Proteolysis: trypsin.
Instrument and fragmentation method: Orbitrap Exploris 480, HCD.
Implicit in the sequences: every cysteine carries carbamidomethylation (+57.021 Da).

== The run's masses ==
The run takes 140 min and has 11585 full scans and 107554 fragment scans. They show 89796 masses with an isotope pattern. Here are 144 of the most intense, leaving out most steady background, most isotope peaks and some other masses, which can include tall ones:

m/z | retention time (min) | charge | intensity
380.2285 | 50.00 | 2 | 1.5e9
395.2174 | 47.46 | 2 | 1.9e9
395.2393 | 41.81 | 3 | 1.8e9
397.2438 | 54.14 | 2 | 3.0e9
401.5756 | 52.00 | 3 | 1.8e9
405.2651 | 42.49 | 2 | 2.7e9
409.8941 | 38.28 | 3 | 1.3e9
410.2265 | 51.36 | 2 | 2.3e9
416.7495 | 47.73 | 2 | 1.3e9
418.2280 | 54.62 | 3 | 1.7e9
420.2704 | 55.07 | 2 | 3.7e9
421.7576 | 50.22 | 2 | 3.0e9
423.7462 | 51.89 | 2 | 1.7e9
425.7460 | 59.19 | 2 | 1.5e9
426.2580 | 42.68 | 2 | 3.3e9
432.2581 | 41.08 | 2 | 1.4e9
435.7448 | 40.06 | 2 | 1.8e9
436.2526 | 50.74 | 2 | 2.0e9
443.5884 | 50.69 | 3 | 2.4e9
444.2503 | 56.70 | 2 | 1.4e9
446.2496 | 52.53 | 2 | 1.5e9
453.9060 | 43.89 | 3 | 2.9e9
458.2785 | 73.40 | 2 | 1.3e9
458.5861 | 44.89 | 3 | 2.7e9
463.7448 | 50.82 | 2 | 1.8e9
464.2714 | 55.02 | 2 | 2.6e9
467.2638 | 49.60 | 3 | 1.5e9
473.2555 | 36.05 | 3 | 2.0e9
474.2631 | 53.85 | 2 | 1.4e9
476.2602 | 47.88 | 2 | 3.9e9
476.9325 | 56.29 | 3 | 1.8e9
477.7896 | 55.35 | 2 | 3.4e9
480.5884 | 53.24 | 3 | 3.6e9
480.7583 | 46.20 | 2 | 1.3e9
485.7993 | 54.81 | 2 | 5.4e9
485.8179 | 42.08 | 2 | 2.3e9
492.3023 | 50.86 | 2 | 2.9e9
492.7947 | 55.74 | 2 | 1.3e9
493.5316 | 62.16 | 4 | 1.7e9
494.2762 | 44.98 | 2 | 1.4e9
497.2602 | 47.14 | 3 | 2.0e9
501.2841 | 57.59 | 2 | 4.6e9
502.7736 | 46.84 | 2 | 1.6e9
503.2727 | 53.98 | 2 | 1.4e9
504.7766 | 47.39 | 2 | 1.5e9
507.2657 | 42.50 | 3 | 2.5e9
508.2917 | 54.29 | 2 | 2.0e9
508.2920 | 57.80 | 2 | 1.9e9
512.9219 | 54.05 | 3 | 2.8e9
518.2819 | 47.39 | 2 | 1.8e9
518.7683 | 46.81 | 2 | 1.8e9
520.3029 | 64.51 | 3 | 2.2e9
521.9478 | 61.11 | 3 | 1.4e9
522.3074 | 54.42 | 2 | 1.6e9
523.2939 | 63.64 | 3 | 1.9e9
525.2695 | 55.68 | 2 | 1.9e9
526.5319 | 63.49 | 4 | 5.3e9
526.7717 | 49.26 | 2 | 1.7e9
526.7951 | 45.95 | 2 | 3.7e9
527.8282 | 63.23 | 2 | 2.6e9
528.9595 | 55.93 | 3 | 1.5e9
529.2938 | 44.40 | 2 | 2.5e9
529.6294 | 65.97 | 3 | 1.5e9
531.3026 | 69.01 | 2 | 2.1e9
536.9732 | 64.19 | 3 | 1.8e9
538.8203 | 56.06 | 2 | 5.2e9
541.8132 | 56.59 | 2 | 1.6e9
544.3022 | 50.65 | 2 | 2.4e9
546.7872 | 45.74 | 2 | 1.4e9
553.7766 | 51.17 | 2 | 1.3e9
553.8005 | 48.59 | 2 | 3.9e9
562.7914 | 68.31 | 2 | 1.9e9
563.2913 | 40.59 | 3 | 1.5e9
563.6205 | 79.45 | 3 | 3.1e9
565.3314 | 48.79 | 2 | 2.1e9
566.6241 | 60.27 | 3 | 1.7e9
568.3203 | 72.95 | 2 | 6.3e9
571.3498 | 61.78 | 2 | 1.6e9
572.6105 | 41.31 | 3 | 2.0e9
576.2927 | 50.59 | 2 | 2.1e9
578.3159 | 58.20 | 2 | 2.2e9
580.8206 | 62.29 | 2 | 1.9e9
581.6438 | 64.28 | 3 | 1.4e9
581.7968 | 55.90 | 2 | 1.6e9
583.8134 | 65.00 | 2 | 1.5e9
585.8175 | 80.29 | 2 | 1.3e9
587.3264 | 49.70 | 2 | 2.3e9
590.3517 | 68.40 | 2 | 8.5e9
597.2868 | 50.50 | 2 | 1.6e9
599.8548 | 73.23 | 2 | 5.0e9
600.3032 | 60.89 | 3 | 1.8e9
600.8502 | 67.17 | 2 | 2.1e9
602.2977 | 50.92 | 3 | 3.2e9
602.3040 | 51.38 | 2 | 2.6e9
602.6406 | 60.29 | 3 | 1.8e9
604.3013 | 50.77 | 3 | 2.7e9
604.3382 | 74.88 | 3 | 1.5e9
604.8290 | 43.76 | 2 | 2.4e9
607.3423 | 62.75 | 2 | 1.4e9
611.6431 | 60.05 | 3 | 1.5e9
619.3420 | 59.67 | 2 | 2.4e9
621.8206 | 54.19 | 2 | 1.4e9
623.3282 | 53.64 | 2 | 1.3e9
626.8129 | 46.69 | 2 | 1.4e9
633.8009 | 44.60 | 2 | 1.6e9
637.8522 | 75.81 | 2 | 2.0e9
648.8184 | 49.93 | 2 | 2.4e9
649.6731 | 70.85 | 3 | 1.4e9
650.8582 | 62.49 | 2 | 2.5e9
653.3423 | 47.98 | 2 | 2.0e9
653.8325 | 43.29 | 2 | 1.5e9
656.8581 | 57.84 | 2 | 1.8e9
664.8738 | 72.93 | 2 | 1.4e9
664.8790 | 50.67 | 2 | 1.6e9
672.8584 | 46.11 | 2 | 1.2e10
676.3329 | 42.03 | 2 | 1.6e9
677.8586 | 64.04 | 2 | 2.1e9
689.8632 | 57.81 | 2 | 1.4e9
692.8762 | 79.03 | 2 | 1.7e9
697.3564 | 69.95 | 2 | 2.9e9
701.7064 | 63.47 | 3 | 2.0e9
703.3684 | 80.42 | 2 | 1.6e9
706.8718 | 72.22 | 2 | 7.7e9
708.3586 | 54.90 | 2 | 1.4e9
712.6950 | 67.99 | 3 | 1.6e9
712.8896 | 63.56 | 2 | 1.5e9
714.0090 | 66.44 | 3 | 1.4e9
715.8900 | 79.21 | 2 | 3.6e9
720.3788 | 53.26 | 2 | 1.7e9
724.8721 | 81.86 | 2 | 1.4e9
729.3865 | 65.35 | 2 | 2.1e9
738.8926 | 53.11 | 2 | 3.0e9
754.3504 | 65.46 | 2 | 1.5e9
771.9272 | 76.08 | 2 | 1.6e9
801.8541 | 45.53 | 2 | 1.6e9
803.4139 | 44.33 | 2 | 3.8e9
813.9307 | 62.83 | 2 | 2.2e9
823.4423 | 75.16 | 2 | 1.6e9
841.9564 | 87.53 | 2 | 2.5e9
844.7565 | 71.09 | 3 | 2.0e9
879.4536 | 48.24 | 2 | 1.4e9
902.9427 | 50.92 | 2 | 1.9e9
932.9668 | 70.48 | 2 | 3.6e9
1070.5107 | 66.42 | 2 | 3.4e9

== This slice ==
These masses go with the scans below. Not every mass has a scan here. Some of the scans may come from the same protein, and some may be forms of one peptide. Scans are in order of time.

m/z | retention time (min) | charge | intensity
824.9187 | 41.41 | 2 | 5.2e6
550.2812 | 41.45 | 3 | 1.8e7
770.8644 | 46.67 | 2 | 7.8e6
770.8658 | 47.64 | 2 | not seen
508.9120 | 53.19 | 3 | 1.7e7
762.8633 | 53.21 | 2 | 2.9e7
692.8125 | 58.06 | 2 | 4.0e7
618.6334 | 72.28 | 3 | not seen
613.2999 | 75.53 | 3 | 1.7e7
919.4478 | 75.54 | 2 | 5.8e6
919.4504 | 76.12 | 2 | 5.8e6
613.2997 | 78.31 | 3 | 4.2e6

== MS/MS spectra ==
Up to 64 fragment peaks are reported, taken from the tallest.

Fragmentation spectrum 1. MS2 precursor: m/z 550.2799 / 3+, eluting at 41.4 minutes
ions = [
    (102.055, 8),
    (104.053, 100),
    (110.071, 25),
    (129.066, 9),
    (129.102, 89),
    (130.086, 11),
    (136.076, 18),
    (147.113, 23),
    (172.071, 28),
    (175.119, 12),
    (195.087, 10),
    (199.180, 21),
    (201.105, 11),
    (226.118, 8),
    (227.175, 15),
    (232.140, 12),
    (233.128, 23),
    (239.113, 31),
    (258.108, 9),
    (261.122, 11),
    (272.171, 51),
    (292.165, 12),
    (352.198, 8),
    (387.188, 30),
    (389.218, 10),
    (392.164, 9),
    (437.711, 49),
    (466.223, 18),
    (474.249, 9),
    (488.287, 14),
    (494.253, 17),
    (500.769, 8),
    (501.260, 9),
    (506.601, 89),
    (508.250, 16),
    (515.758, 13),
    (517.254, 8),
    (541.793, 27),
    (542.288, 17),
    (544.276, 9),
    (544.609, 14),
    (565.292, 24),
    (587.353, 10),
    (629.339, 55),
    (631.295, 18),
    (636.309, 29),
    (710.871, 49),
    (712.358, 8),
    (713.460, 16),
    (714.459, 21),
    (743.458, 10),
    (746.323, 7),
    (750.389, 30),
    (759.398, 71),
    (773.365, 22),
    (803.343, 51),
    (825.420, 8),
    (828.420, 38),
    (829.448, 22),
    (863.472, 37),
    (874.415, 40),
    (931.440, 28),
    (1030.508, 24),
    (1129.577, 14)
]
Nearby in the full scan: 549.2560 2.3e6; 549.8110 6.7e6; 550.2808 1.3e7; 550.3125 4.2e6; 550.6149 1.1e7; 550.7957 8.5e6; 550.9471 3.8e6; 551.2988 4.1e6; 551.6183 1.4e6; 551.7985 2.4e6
Ions assigned: immonium M 104.053, immonium Y 136.076, y1 175.119, a2 201.105, PY-CO internal 233.128, PY internal 261.122, y2 272.171, YK internal 292.165, PYK internal 389.218, b3 392.164, y8²⁺ 466.223, y12³⁺ 474.249, PYKV internal 488.287, b9-H2O²⁺ 500.769, b9-NH3²⁺ 501.260, y13³⁺ 506.601, y9²⁺ 515.758, y4 517.254, parent-H2O³⁺ 544.276, parent-NH3³⁺ 544.609, y10²⁺ 565.292, PYKVV internal 587.353, y11²⁺ 629.339, y5 631.295, y12²⁺ 710.871, y6 746.323, y13-H2O²⁺ 750.389, y13²⁺ 759.398, y7 803.343, y8 931.440, y9 1030.508, y10 1129.577
Proposed sequence: MPYKVVKGDNNMPR - almost certain
Source protein: Chaperone protein DnaK (dnaK, A0A6N2W131, Bacteroides intestinalis)

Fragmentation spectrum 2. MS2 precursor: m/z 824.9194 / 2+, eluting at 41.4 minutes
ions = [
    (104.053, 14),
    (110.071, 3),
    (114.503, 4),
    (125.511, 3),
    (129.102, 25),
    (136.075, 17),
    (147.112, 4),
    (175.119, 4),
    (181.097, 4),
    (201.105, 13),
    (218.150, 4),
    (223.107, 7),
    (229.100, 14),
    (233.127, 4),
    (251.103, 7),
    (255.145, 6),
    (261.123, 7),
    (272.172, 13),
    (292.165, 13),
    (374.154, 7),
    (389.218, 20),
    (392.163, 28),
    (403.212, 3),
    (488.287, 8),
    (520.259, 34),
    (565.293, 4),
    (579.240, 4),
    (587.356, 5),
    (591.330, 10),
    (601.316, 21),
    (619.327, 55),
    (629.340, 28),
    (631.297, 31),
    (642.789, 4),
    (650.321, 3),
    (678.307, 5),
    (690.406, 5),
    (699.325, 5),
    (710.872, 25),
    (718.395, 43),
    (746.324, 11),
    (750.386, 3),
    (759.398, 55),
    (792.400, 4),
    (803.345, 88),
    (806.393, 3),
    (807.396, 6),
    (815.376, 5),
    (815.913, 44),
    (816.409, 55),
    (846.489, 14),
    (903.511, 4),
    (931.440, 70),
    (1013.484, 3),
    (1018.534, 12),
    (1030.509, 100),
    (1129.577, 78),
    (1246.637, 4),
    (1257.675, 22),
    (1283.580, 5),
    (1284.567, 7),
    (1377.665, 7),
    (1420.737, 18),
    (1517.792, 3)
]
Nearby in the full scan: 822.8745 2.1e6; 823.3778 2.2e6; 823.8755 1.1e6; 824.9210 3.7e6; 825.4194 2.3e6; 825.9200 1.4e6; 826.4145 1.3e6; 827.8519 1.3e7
Same neutral mass as scan 1, at another charge and at about the same time. Recurring here: that scan's y7, y8, y9, y10, y10²⁺, y11²⁺, y12²⁺ and y13²⁺.
Ions assigned: immonium M 104.053, immonium Y 136.075, y1 175.119, a2 201.105, b2 229.100, PY-CO internal 233.127, y2-NH3 255.145, PY internal 261.123, y2 272.172, YK internal 292.165, b3-H2O 374.154, PYK internal 389.218, b3 392.163, y3 403.212, PYKV internal 488.287, b4 520.259, y10²⁺ 565.293, PYKVV internal 587.356, a5 591.330, b5-H2O 601.316, b5 619.327, y11²⁺ 629.340, y5 631.297, y12²⁺ 710.872, b6 718.395, y6 746.324, y13-H2O²⁺ 750.386, y13²⁺ 759.398, y7 803.345, parent-H2O²⁺ 815.913, parent-NH3²⁺ 816.409, b7 846.489, b8 903.511, y8 931.440, y9-NH3 1013.484, b9 1018.534, y9 1030.509, y10 1129.577, y11 1257.675, b12 1377.665, y12 1420.737, y13 1517.792
Proposed sequence: MPYKVVKGDNNMPR - almost certain
Source protein: Chaperone protein DnaK (dnaK, A0A6N2W131, Bacteroides intestinalis)

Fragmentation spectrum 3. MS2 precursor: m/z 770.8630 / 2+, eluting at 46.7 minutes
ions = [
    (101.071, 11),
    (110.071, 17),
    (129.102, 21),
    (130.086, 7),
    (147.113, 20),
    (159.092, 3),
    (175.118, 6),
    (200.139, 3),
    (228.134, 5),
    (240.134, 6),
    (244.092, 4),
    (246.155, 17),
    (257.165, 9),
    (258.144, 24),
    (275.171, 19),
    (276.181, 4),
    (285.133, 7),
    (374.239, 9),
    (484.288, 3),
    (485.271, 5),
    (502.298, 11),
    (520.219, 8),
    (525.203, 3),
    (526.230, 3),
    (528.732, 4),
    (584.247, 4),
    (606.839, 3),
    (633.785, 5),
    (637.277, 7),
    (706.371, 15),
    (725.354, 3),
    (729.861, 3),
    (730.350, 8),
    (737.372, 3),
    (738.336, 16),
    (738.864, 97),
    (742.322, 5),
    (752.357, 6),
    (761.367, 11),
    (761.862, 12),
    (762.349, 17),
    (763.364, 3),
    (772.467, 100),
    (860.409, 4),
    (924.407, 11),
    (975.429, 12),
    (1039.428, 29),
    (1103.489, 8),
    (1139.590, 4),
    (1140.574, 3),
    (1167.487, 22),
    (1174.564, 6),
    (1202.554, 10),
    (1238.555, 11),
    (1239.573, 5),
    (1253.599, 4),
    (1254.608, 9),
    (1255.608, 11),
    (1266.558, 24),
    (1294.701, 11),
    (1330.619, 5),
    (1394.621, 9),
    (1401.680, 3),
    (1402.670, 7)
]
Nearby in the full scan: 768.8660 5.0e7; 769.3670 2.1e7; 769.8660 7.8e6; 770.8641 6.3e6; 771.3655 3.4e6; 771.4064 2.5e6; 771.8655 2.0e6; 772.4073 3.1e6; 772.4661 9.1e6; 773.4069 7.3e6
Ions assigned: immonium Q 101.071, y1-H2O 129.102, y1-NH3 130.086, y1 147.113, immonium W 159.092, y2-NH3 258.144, y2 275.171, a2 276.181, y3 374.239, y4-H2O 484.288, y4-NH3 485.271, y4 502.298, b8²⁺ 520.219, b9²⁺ 584.247, b10²⁺ 633.785, b5 637.277, parent-CH4SO²⁺ 738.864, parent-H2O²⁺ 761.862, parent-NH3²⁺ 762.349, b7-CH4SO 860.409, b7 924.407, b8-CH4SO 975.429, b8 1039.428, b9-CH4SO 1103.489, b9 1167.487, b10-CH4SO 1202.554, a10 1238.555, b10 1266.558, b11-CH4SO 1330.619, b11 1394.621
Proposed sequence: RFM[Oxidation]GETWDQVQK - almost certain
Source protein: Chaperone protein DnaK (dnaK, A0A6N2W131, Bacteroides intestinalis)

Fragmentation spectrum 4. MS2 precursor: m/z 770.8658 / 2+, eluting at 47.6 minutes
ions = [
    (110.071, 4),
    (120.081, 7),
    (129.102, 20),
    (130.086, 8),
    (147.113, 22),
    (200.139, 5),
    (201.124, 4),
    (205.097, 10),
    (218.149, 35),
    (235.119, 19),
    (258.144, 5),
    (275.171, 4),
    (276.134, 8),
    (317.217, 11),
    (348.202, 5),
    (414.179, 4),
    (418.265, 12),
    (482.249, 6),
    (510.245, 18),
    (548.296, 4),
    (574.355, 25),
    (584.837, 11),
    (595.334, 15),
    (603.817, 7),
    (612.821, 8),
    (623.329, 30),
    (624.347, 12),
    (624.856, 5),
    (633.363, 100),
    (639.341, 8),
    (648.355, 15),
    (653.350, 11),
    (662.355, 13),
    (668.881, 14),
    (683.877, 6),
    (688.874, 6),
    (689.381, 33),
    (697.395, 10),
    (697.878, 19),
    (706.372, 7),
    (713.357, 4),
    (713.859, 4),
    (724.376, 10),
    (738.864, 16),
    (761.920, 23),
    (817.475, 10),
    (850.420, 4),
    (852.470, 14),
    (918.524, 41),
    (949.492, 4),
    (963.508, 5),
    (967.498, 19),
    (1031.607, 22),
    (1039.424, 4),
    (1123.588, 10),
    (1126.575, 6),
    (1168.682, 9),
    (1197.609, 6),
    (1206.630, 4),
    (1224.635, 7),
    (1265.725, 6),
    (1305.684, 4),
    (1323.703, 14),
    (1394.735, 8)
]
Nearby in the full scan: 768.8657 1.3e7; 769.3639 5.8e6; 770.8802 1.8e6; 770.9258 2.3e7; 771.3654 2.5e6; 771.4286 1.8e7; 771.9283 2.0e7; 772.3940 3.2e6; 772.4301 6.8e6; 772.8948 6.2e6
The same precursor as scan 3. Recurring here: scan 3's b8, y1 and y2.
Ions assigned: immonium F 120.081, y1-H2O 129.102, y1-NH3 130.086, y1 147.113, y2-NH3 258.144, y2 275.171, parent-CH4SO²⁺ 738.864, b8 1039.424
Proposed sequence: RFM[Oxidation]GETWDQVQK - highly likely
Source protein: Chaperone protein DnaK (dnaK, A0A6N2W131, Bacteroides intestinalis)
Probable second peptide in the scan: FGAPHITKDGVTVAK (2+), giving b2 205.097, y2 218.149, b3 276.134, y3 317.217, y4 418.265, b5 510.245, y6 574.355, b6 623.329, y7 689.381, b7 724.376, y8 817.475, b8 852.470, y9 918.524, b9 967.498, y10 1031.607, b11 1123.588, b12 1224.635, y12 1265.725, b13 1323.703, b14 1394.735

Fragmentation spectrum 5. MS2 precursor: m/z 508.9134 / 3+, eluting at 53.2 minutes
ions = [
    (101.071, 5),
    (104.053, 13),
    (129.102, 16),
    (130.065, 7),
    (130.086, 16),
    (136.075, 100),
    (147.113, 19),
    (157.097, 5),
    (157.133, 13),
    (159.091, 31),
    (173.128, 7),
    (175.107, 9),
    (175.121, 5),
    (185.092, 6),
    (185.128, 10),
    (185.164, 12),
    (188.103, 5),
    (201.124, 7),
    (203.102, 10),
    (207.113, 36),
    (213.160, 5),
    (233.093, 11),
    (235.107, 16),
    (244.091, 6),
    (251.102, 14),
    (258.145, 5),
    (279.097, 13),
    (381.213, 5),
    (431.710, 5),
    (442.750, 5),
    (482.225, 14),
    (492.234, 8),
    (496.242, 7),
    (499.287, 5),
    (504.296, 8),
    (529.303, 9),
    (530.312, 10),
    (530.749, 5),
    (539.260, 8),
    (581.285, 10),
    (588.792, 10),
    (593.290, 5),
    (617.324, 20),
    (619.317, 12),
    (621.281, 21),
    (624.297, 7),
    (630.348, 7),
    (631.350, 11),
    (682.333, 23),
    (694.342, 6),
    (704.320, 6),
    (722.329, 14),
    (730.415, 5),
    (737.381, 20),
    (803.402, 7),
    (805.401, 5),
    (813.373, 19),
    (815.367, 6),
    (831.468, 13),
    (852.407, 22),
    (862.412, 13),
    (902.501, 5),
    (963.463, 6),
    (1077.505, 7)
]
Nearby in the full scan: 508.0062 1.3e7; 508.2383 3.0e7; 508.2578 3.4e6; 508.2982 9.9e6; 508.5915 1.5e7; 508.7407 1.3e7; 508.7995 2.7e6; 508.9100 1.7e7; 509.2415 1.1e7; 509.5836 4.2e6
Ions assigned: immonium Q 101.071, immonium M 104.053, y1-H2O 129.102, y1-NH3 130.086, y1 147.113, immonium W 159.091, y2-NH3 258.145, b4 492.234, a5 593.290, y5 617.324, b5 621.281, b6-H2O 704.320, b6 722.329, y6 803.402
Proposed sequence: RFMGETWDQVQK - highly likely
Source protein: Chaperone protein DnaK (dnaK, A0A6N2W131, Bacteroides intestinalis)
Probable second peptide in the scan: YDLQDAYK (2+), giving b2 279.097, y3 381.213, y4 496.242, y5 624.297, y6 737.381, y7 852.407

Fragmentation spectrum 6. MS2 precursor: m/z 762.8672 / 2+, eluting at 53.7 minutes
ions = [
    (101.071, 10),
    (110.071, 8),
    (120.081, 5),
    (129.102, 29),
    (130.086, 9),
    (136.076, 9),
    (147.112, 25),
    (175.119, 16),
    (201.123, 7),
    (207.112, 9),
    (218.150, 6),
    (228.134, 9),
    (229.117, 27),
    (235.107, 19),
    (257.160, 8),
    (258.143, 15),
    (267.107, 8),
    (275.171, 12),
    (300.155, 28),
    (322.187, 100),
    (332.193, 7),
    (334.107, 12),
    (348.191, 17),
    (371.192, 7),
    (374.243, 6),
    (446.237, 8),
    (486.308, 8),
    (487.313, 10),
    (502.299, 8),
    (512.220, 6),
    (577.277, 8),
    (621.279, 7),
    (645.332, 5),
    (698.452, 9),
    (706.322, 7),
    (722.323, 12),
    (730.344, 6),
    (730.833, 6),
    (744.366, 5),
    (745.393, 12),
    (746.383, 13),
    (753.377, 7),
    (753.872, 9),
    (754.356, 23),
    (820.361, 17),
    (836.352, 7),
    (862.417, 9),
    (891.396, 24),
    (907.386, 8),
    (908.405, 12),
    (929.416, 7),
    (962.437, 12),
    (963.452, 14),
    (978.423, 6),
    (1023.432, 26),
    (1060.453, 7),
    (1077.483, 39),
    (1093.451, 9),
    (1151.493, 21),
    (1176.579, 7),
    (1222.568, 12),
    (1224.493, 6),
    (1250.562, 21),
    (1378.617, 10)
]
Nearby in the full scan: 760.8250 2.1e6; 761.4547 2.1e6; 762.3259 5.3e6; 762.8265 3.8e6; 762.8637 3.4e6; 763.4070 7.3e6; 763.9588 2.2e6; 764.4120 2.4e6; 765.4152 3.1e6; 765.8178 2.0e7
The same neutral mass as scan 5, at another charge and at about the same time. Recurring here: that scan's b5, b6 and y1.
Ions assigned: immonium Q 101.071, immonium F 120.081, y1-H2O 129.102, y1-NH3 130.086, y1 147.112, y2-H2O 257.160, y2-NH3 258.143, y2 275.171, y3 374.243, y4 502.299, b8²⁺ 512.220, b5 621.279, b6 722.323, parent-NH3²⁺ 754.356, b7 908.405, b8 1023.432, b9 1151.493, a10 1222.568, b10 1250.562, b11 1378.617
Proposed sequence: RFMGETWDQVQK - almost certain
Source protein: Chaperone protein DnaK (dnaK, A0A6N2W131, Bacteroides intestinalis)
Probable second peptide in the scan: IDAM[Oxidation]DAANEMNNAK (2+), giving y2 218.150, b2 229.117, b3 300.155, y3 332.193, y4 446.237, y5 577.277, y6 706.322, y7 820.361, y8 891.396, y9 962.437, y11 1224.493

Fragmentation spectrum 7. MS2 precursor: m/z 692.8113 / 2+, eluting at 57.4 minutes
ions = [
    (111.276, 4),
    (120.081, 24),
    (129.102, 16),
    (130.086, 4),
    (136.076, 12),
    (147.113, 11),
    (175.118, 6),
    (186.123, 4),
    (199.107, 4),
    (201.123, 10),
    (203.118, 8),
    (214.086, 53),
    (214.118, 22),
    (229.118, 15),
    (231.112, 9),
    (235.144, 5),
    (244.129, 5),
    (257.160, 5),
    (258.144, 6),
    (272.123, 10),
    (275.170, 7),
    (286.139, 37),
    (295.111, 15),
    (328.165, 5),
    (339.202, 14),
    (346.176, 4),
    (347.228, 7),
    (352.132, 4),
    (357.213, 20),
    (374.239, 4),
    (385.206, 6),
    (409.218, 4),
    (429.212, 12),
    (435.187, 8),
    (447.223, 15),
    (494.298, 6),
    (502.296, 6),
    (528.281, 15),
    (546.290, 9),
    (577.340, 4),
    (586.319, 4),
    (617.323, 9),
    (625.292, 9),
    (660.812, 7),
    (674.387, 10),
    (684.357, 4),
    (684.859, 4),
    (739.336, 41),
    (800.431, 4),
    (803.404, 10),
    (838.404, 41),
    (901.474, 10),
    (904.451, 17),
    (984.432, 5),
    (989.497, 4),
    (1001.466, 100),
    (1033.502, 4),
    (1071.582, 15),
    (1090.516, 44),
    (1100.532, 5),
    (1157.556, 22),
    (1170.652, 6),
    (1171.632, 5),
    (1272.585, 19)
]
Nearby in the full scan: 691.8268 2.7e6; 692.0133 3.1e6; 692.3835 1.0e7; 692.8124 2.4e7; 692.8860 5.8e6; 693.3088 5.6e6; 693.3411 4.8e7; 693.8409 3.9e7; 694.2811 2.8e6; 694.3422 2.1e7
Against scan 3, this peptide measures about 156.10 Da lighter. Shared peaks include that scan's y1, y2, y3 and y4.
Ions assigned: immonium F 120.081, y1-H2O 129.102, y1-NH3 130.086, y1 147.113, b2-CH4SO 231.112, y2-H2O 257.160, y2-NH3 258.144, y2 275.170, b2 295.111, b3 352.132, y3-NH3 357.213, y3 374.239, y4 502.296, y5 617.323, parent-CH4SO²⁺ 660.812, y6 803.404, y7 904.451, y8 1033.502, y9 1090.516
Proposed sequence: FM[Oxidation]GETWDQVQK - almost certain
Source protein: Chaperone protein DnaK (dnaK, A0A6N2W131, Bacteroides intestinalis)
Probable second peptide in the scan: IDGVYVNSEYAR (2+), giving y1 175.118, b2 229.118, b3 286.139, b4 385.206, y3 409.218, y5 625.292, y6 739.336, y7 838.404, y8 1001.466, y9 1100.532, y10 1157.556, y11 1272.585

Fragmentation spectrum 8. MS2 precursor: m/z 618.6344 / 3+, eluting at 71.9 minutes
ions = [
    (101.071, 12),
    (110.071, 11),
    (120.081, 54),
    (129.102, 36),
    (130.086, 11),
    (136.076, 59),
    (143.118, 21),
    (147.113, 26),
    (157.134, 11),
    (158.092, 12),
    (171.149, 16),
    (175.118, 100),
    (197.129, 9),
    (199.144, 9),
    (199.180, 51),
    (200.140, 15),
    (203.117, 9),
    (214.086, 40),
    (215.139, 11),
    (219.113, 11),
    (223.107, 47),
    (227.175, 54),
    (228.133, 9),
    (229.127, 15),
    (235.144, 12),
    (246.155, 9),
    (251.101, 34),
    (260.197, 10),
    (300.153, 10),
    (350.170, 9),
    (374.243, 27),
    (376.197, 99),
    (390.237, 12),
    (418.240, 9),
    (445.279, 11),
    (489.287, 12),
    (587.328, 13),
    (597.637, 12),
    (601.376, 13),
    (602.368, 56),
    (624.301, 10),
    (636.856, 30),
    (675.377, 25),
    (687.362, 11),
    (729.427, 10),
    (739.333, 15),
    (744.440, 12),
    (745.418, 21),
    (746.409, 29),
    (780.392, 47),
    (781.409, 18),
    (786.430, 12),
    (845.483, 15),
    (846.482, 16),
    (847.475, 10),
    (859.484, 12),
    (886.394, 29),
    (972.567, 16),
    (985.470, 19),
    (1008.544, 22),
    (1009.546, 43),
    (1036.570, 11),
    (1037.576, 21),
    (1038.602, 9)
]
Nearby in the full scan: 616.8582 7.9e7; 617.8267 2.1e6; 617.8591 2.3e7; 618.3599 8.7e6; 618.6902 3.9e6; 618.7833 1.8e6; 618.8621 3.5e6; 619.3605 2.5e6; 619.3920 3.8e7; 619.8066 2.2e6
Ions assigned: immonium Q 101.071, immonium F 120.081, y1-NH3 158.092, y1 175.118, y2-NH3 229.127, y2 246.155, y11²⁺ 687.362, y6 744.440, y13²⁺ 780.392
Proposed sequence: FM[Oxidation]GETWDQVQKEIAR - highly likely
Source protein: Chaperone protein DnaK (dnaK, A0A6N2W131, Bacteroides intestinalis)

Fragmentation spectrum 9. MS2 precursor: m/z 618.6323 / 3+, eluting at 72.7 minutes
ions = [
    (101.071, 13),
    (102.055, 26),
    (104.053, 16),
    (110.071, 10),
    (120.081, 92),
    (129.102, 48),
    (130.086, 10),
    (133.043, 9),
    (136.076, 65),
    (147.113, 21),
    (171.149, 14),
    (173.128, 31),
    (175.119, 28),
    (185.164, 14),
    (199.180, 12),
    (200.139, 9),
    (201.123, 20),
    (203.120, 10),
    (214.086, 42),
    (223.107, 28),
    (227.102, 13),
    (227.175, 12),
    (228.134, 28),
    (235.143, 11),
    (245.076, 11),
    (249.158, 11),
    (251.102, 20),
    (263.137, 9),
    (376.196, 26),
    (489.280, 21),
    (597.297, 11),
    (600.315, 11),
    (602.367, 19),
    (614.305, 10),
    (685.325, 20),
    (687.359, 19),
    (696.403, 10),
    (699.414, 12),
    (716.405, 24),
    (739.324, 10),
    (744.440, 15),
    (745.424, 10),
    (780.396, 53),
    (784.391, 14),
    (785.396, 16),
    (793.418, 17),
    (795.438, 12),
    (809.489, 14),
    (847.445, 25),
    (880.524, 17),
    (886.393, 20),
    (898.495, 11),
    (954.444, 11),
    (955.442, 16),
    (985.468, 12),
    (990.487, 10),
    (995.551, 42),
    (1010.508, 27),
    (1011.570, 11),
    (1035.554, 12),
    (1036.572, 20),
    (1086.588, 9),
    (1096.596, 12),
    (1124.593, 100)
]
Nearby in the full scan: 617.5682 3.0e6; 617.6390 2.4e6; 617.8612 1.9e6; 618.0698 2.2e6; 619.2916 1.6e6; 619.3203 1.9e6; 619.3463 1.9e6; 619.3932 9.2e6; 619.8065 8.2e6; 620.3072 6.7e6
Same precursor as scan 8. The peaks in common include scan 8's y1, y6, y11²⁺ and y13²⁺.
Ions assigned: immonium Q 101.071, immonium E 102.055, immonium M 104.053, immonium F 120.081, y1 175.119, parent-CH4SO³⁺ 597.297, y11²⁺ 687.359, b12-H2O²⁺ 739.324, y6 744.440, y13²⁺ 780.396, y9 1086.588
Proposed sequence: FM[Oxidation]GETWDQVQKEIAR - highly likely
Source protein: Chaperone protein DnaK (dnaK, A0A6N2W131, Bacteroides intestinalis)

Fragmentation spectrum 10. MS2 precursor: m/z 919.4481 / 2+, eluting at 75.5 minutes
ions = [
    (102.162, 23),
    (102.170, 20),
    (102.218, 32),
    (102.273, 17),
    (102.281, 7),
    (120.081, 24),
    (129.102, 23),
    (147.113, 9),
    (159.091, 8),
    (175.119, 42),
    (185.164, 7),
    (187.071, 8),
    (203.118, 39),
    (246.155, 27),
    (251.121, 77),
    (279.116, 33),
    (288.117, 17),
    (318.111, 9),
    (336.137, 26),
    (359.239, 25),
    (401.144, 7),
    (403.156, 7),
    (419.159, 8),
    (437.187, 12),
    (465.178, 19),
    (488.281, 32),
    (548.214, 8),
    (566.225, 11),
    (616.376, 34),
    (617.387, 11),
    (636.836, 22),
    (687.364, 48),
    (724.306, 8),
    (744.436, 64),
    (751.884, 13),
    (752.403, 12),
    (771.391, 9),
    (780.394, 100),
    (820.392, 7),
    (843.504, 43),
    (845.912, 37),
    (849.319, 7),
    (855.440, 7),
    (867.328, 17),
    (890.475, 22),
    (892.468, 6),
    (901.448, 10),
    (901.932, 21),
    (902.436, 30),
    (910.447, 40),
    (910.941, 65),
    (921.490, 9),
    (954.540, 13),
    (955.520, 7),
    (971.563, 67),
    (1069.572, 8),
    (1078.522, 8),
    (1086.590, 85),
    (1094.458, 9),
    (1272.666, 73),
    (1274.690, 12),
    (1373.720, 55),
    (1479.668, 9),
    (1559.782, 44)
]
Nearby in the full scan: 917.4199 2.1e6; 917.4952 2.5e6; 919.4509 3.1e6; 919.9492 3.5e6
Compared with scan 9, this peptide measures about 15.99 Da lighter. Shared peaks include scan 9's y1, y6, y9, y11²⁺ and y13²⁺.
Ions assigned: immonium F 120.081, immonium W 159.091, y1 175.119, GE internal 187.071, y2 246.155, a2 251.121, b2 279.116, GET internal 288.117, MGE internal 318.111, b3 336.137, y3 359.239, MGET internal 419.159, a4 437.187, b4 465.178, y4 488.281, b5-H2O 548.214, b5 566.225, y5 616.376, y10²⁺ 636.836, y11²⁺ 687.364, y6 744.436, y12²⁺ 751.884, y13-H2O²⁺ 771.391, y13²⁺ 780.394, y7 843.504, y14²⁺ 845.912, b7-H2O 849.319, b7 867.328, parent-H2O²⁺ 910.447, parent-NH3²⁺ 910.941, y8-NH3 954.540, y8 971.563, y9-NH3 1069.572, y9 1086.590, b9 1094.458, y10 1272.666, y11 1373.720, b12 1479.668, y13 1559.782
Proposed sequence: FMGETWDQVQKEIAR - almost certain
Source protein: Chaperone protein DnaK (dnaK, A0A6N2W131, Bacteroides intestinalis)

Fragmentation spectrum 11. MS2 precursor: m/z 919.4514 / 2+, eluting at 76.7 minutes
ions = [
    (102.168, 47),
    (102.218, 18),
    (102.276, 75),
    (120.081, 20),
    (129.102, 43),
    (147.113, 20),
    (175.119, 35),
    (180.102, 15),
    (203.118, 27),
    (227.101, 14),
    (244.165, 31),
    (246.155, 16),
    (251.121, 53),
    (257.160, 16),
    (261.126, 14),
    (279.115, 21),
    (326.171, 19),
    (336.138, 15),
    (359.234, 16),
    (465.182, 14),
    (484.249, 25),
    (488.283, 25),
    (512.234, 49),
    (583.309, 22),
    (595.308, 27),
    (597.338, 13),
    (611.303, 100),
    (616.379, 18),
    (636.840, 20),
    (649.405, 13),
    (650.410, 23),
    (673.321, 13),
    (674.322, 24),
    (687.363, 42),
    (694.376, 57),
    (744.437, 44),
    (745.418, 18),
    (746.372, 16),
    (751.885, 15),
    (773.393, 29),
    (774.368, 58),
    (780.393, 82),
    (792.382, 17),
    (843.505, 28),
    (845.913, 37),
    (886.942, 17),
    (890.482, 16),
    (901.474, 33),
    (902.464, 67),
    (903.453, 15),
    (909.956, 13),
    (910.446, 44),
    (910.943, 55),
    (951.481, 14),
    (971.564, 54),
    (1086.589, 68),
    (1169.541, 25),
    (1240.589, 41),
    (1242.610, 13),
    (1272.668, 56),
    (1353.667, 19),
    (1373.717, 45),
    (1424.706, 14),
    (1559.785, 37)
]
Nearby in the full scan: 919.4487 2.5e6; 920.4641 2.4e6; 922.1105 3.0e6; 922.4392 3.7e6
The same precursor as scan 10. The peaks in common include that scan's y10, y10²⁺, y11, y11²⁺, y12²⁺, y13, y13²⁺ and y14²⁺.
Ions assigned: immonium F 120.081, y1 175.119, y2 246.155, a2 251.121, QK internal 257.160, b2 279.115, b3 336.138, b4 465.182, y4 488.283, y5 616.379, y10²⁺ 636.840, y11²⁺ 687.363, y6 744.437, y12²⁺ 751.885, y13²⁺ 780.393, y7 843.505, y14²⁺ 845.913, parent-H2O²⁺ 910.446, parent-NH3²⁺ 910.943, y8 971.564, y9 1086.589, y10 1272.668, y11 1373.717, y13 1559.785
Proposed sequence: FMGETWDQVQKEIAR - almost certain
Source protein: Chaperone protein DnaK (dnaK, A0A6N2W131, Bacteroides intestinalis)

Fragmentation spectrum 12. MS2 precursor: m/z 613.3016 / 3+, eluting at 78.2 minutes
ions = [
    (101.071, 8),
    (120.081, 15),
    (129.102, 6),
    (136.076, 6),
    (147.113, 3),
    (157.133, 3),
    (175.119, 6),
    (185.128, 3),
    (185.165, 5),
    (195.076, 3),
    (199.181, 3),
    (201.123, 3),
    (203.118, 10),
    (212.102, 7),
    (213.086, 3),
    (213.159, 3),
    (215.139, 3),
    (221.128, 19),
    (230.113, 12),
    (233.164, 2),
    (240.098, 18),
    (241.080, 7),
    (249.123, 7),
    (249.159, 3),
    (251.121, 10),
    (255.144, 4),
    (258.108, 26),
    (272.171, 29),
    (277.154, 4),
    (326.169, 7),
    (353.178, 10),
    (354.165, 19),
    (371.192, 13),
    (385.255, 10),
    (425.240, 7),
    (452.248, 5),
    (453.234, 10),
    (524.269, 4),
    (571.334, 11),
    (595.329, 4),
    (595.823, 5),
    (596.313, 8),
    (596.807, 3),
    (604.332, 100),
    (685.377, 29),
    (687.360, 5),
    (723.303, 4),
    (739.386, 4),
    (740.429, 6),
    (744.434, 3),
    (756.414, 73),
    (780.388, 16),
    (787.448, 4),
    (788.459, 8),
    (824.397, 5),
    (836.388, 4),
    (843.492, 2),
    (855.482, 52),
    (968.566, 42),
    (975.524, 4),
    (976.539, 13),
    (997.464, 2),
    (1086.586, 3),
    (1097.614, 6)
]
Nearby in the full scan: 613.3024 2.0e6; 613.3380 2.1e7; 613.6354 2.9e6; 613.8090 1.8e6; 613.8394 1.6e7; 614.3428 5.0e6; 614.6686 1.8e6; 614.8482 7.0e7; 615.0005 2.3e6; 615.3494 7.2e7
Same neutral mass as scan 10, at another charge, but 3 min later. The peaks in common include that scan's y1, y6, y9, y11²⁺ and y13²⁺.
Ions assigned: immonium Q 101.071, immonium F 120.081, y1 175.119, a2 251.121, y11²⁺ 687.360, y6 744.434, y13²⁺ 780.388, y9 1086.586
Proposed sequence: FMGETWDQVQKEIAR - highly likely
Source protein: Chaperone protein DnaK (dnaK, A0A6N2W131, Bacteroides intestinalis)
Probable second peptide in the scan: QEIVANWLPR (2+), giving b2 258.108, y2 272.171, b3 371.192, y3 385.255, y4 571.334, y5 685.377, y6 756.414, y7 855.482, y8 968.566, y9 1097.614

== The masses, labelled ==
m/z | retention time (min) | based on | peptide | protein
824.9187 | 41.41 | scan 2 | MPYKVVKGDNNMPR | dnaK
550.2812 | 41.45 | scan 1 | MPYKVVKGDNNMPR | dnaK
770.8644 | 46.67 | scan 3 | RFM[Oxidation]GETWDQVQK | dnaK
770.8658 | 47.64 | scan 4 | RFM[Oxidation]GETWDQVQK | dnaK
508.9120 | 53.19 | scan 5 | RFMGETWDQVQK | dnaK
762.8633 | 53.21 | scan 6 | RFMGETWDQVQK | dnaK
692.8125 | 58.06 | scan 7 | FM[Oxidation]GETWDQVQK | dnaK
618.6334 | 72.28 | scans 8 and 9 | FM[Oxidation]GETWDQVQKEIAR | dnaK
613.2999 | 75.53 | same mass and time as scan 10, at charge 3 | FMGETWDQVQKEIAR | dnaK
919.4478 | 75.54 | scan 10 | FMGETWDQVQKEIAR | dnaK
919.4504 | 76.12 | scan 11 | FMGETWDQVQKEIAR | dnaK
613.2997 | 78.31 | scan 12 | FMGETWDQVQKEIAR | dnaK

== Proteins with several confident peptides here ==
- Scans 1, 2, 3, 4, 5, 6, 7, 8, 9, 10, 11 and 12: 4 peptides of Chaperone protein DnaK (dnaK, A0A6N2W131, Bacteroides intestinalis). These scans cover residues 71-100 of its 639 residues.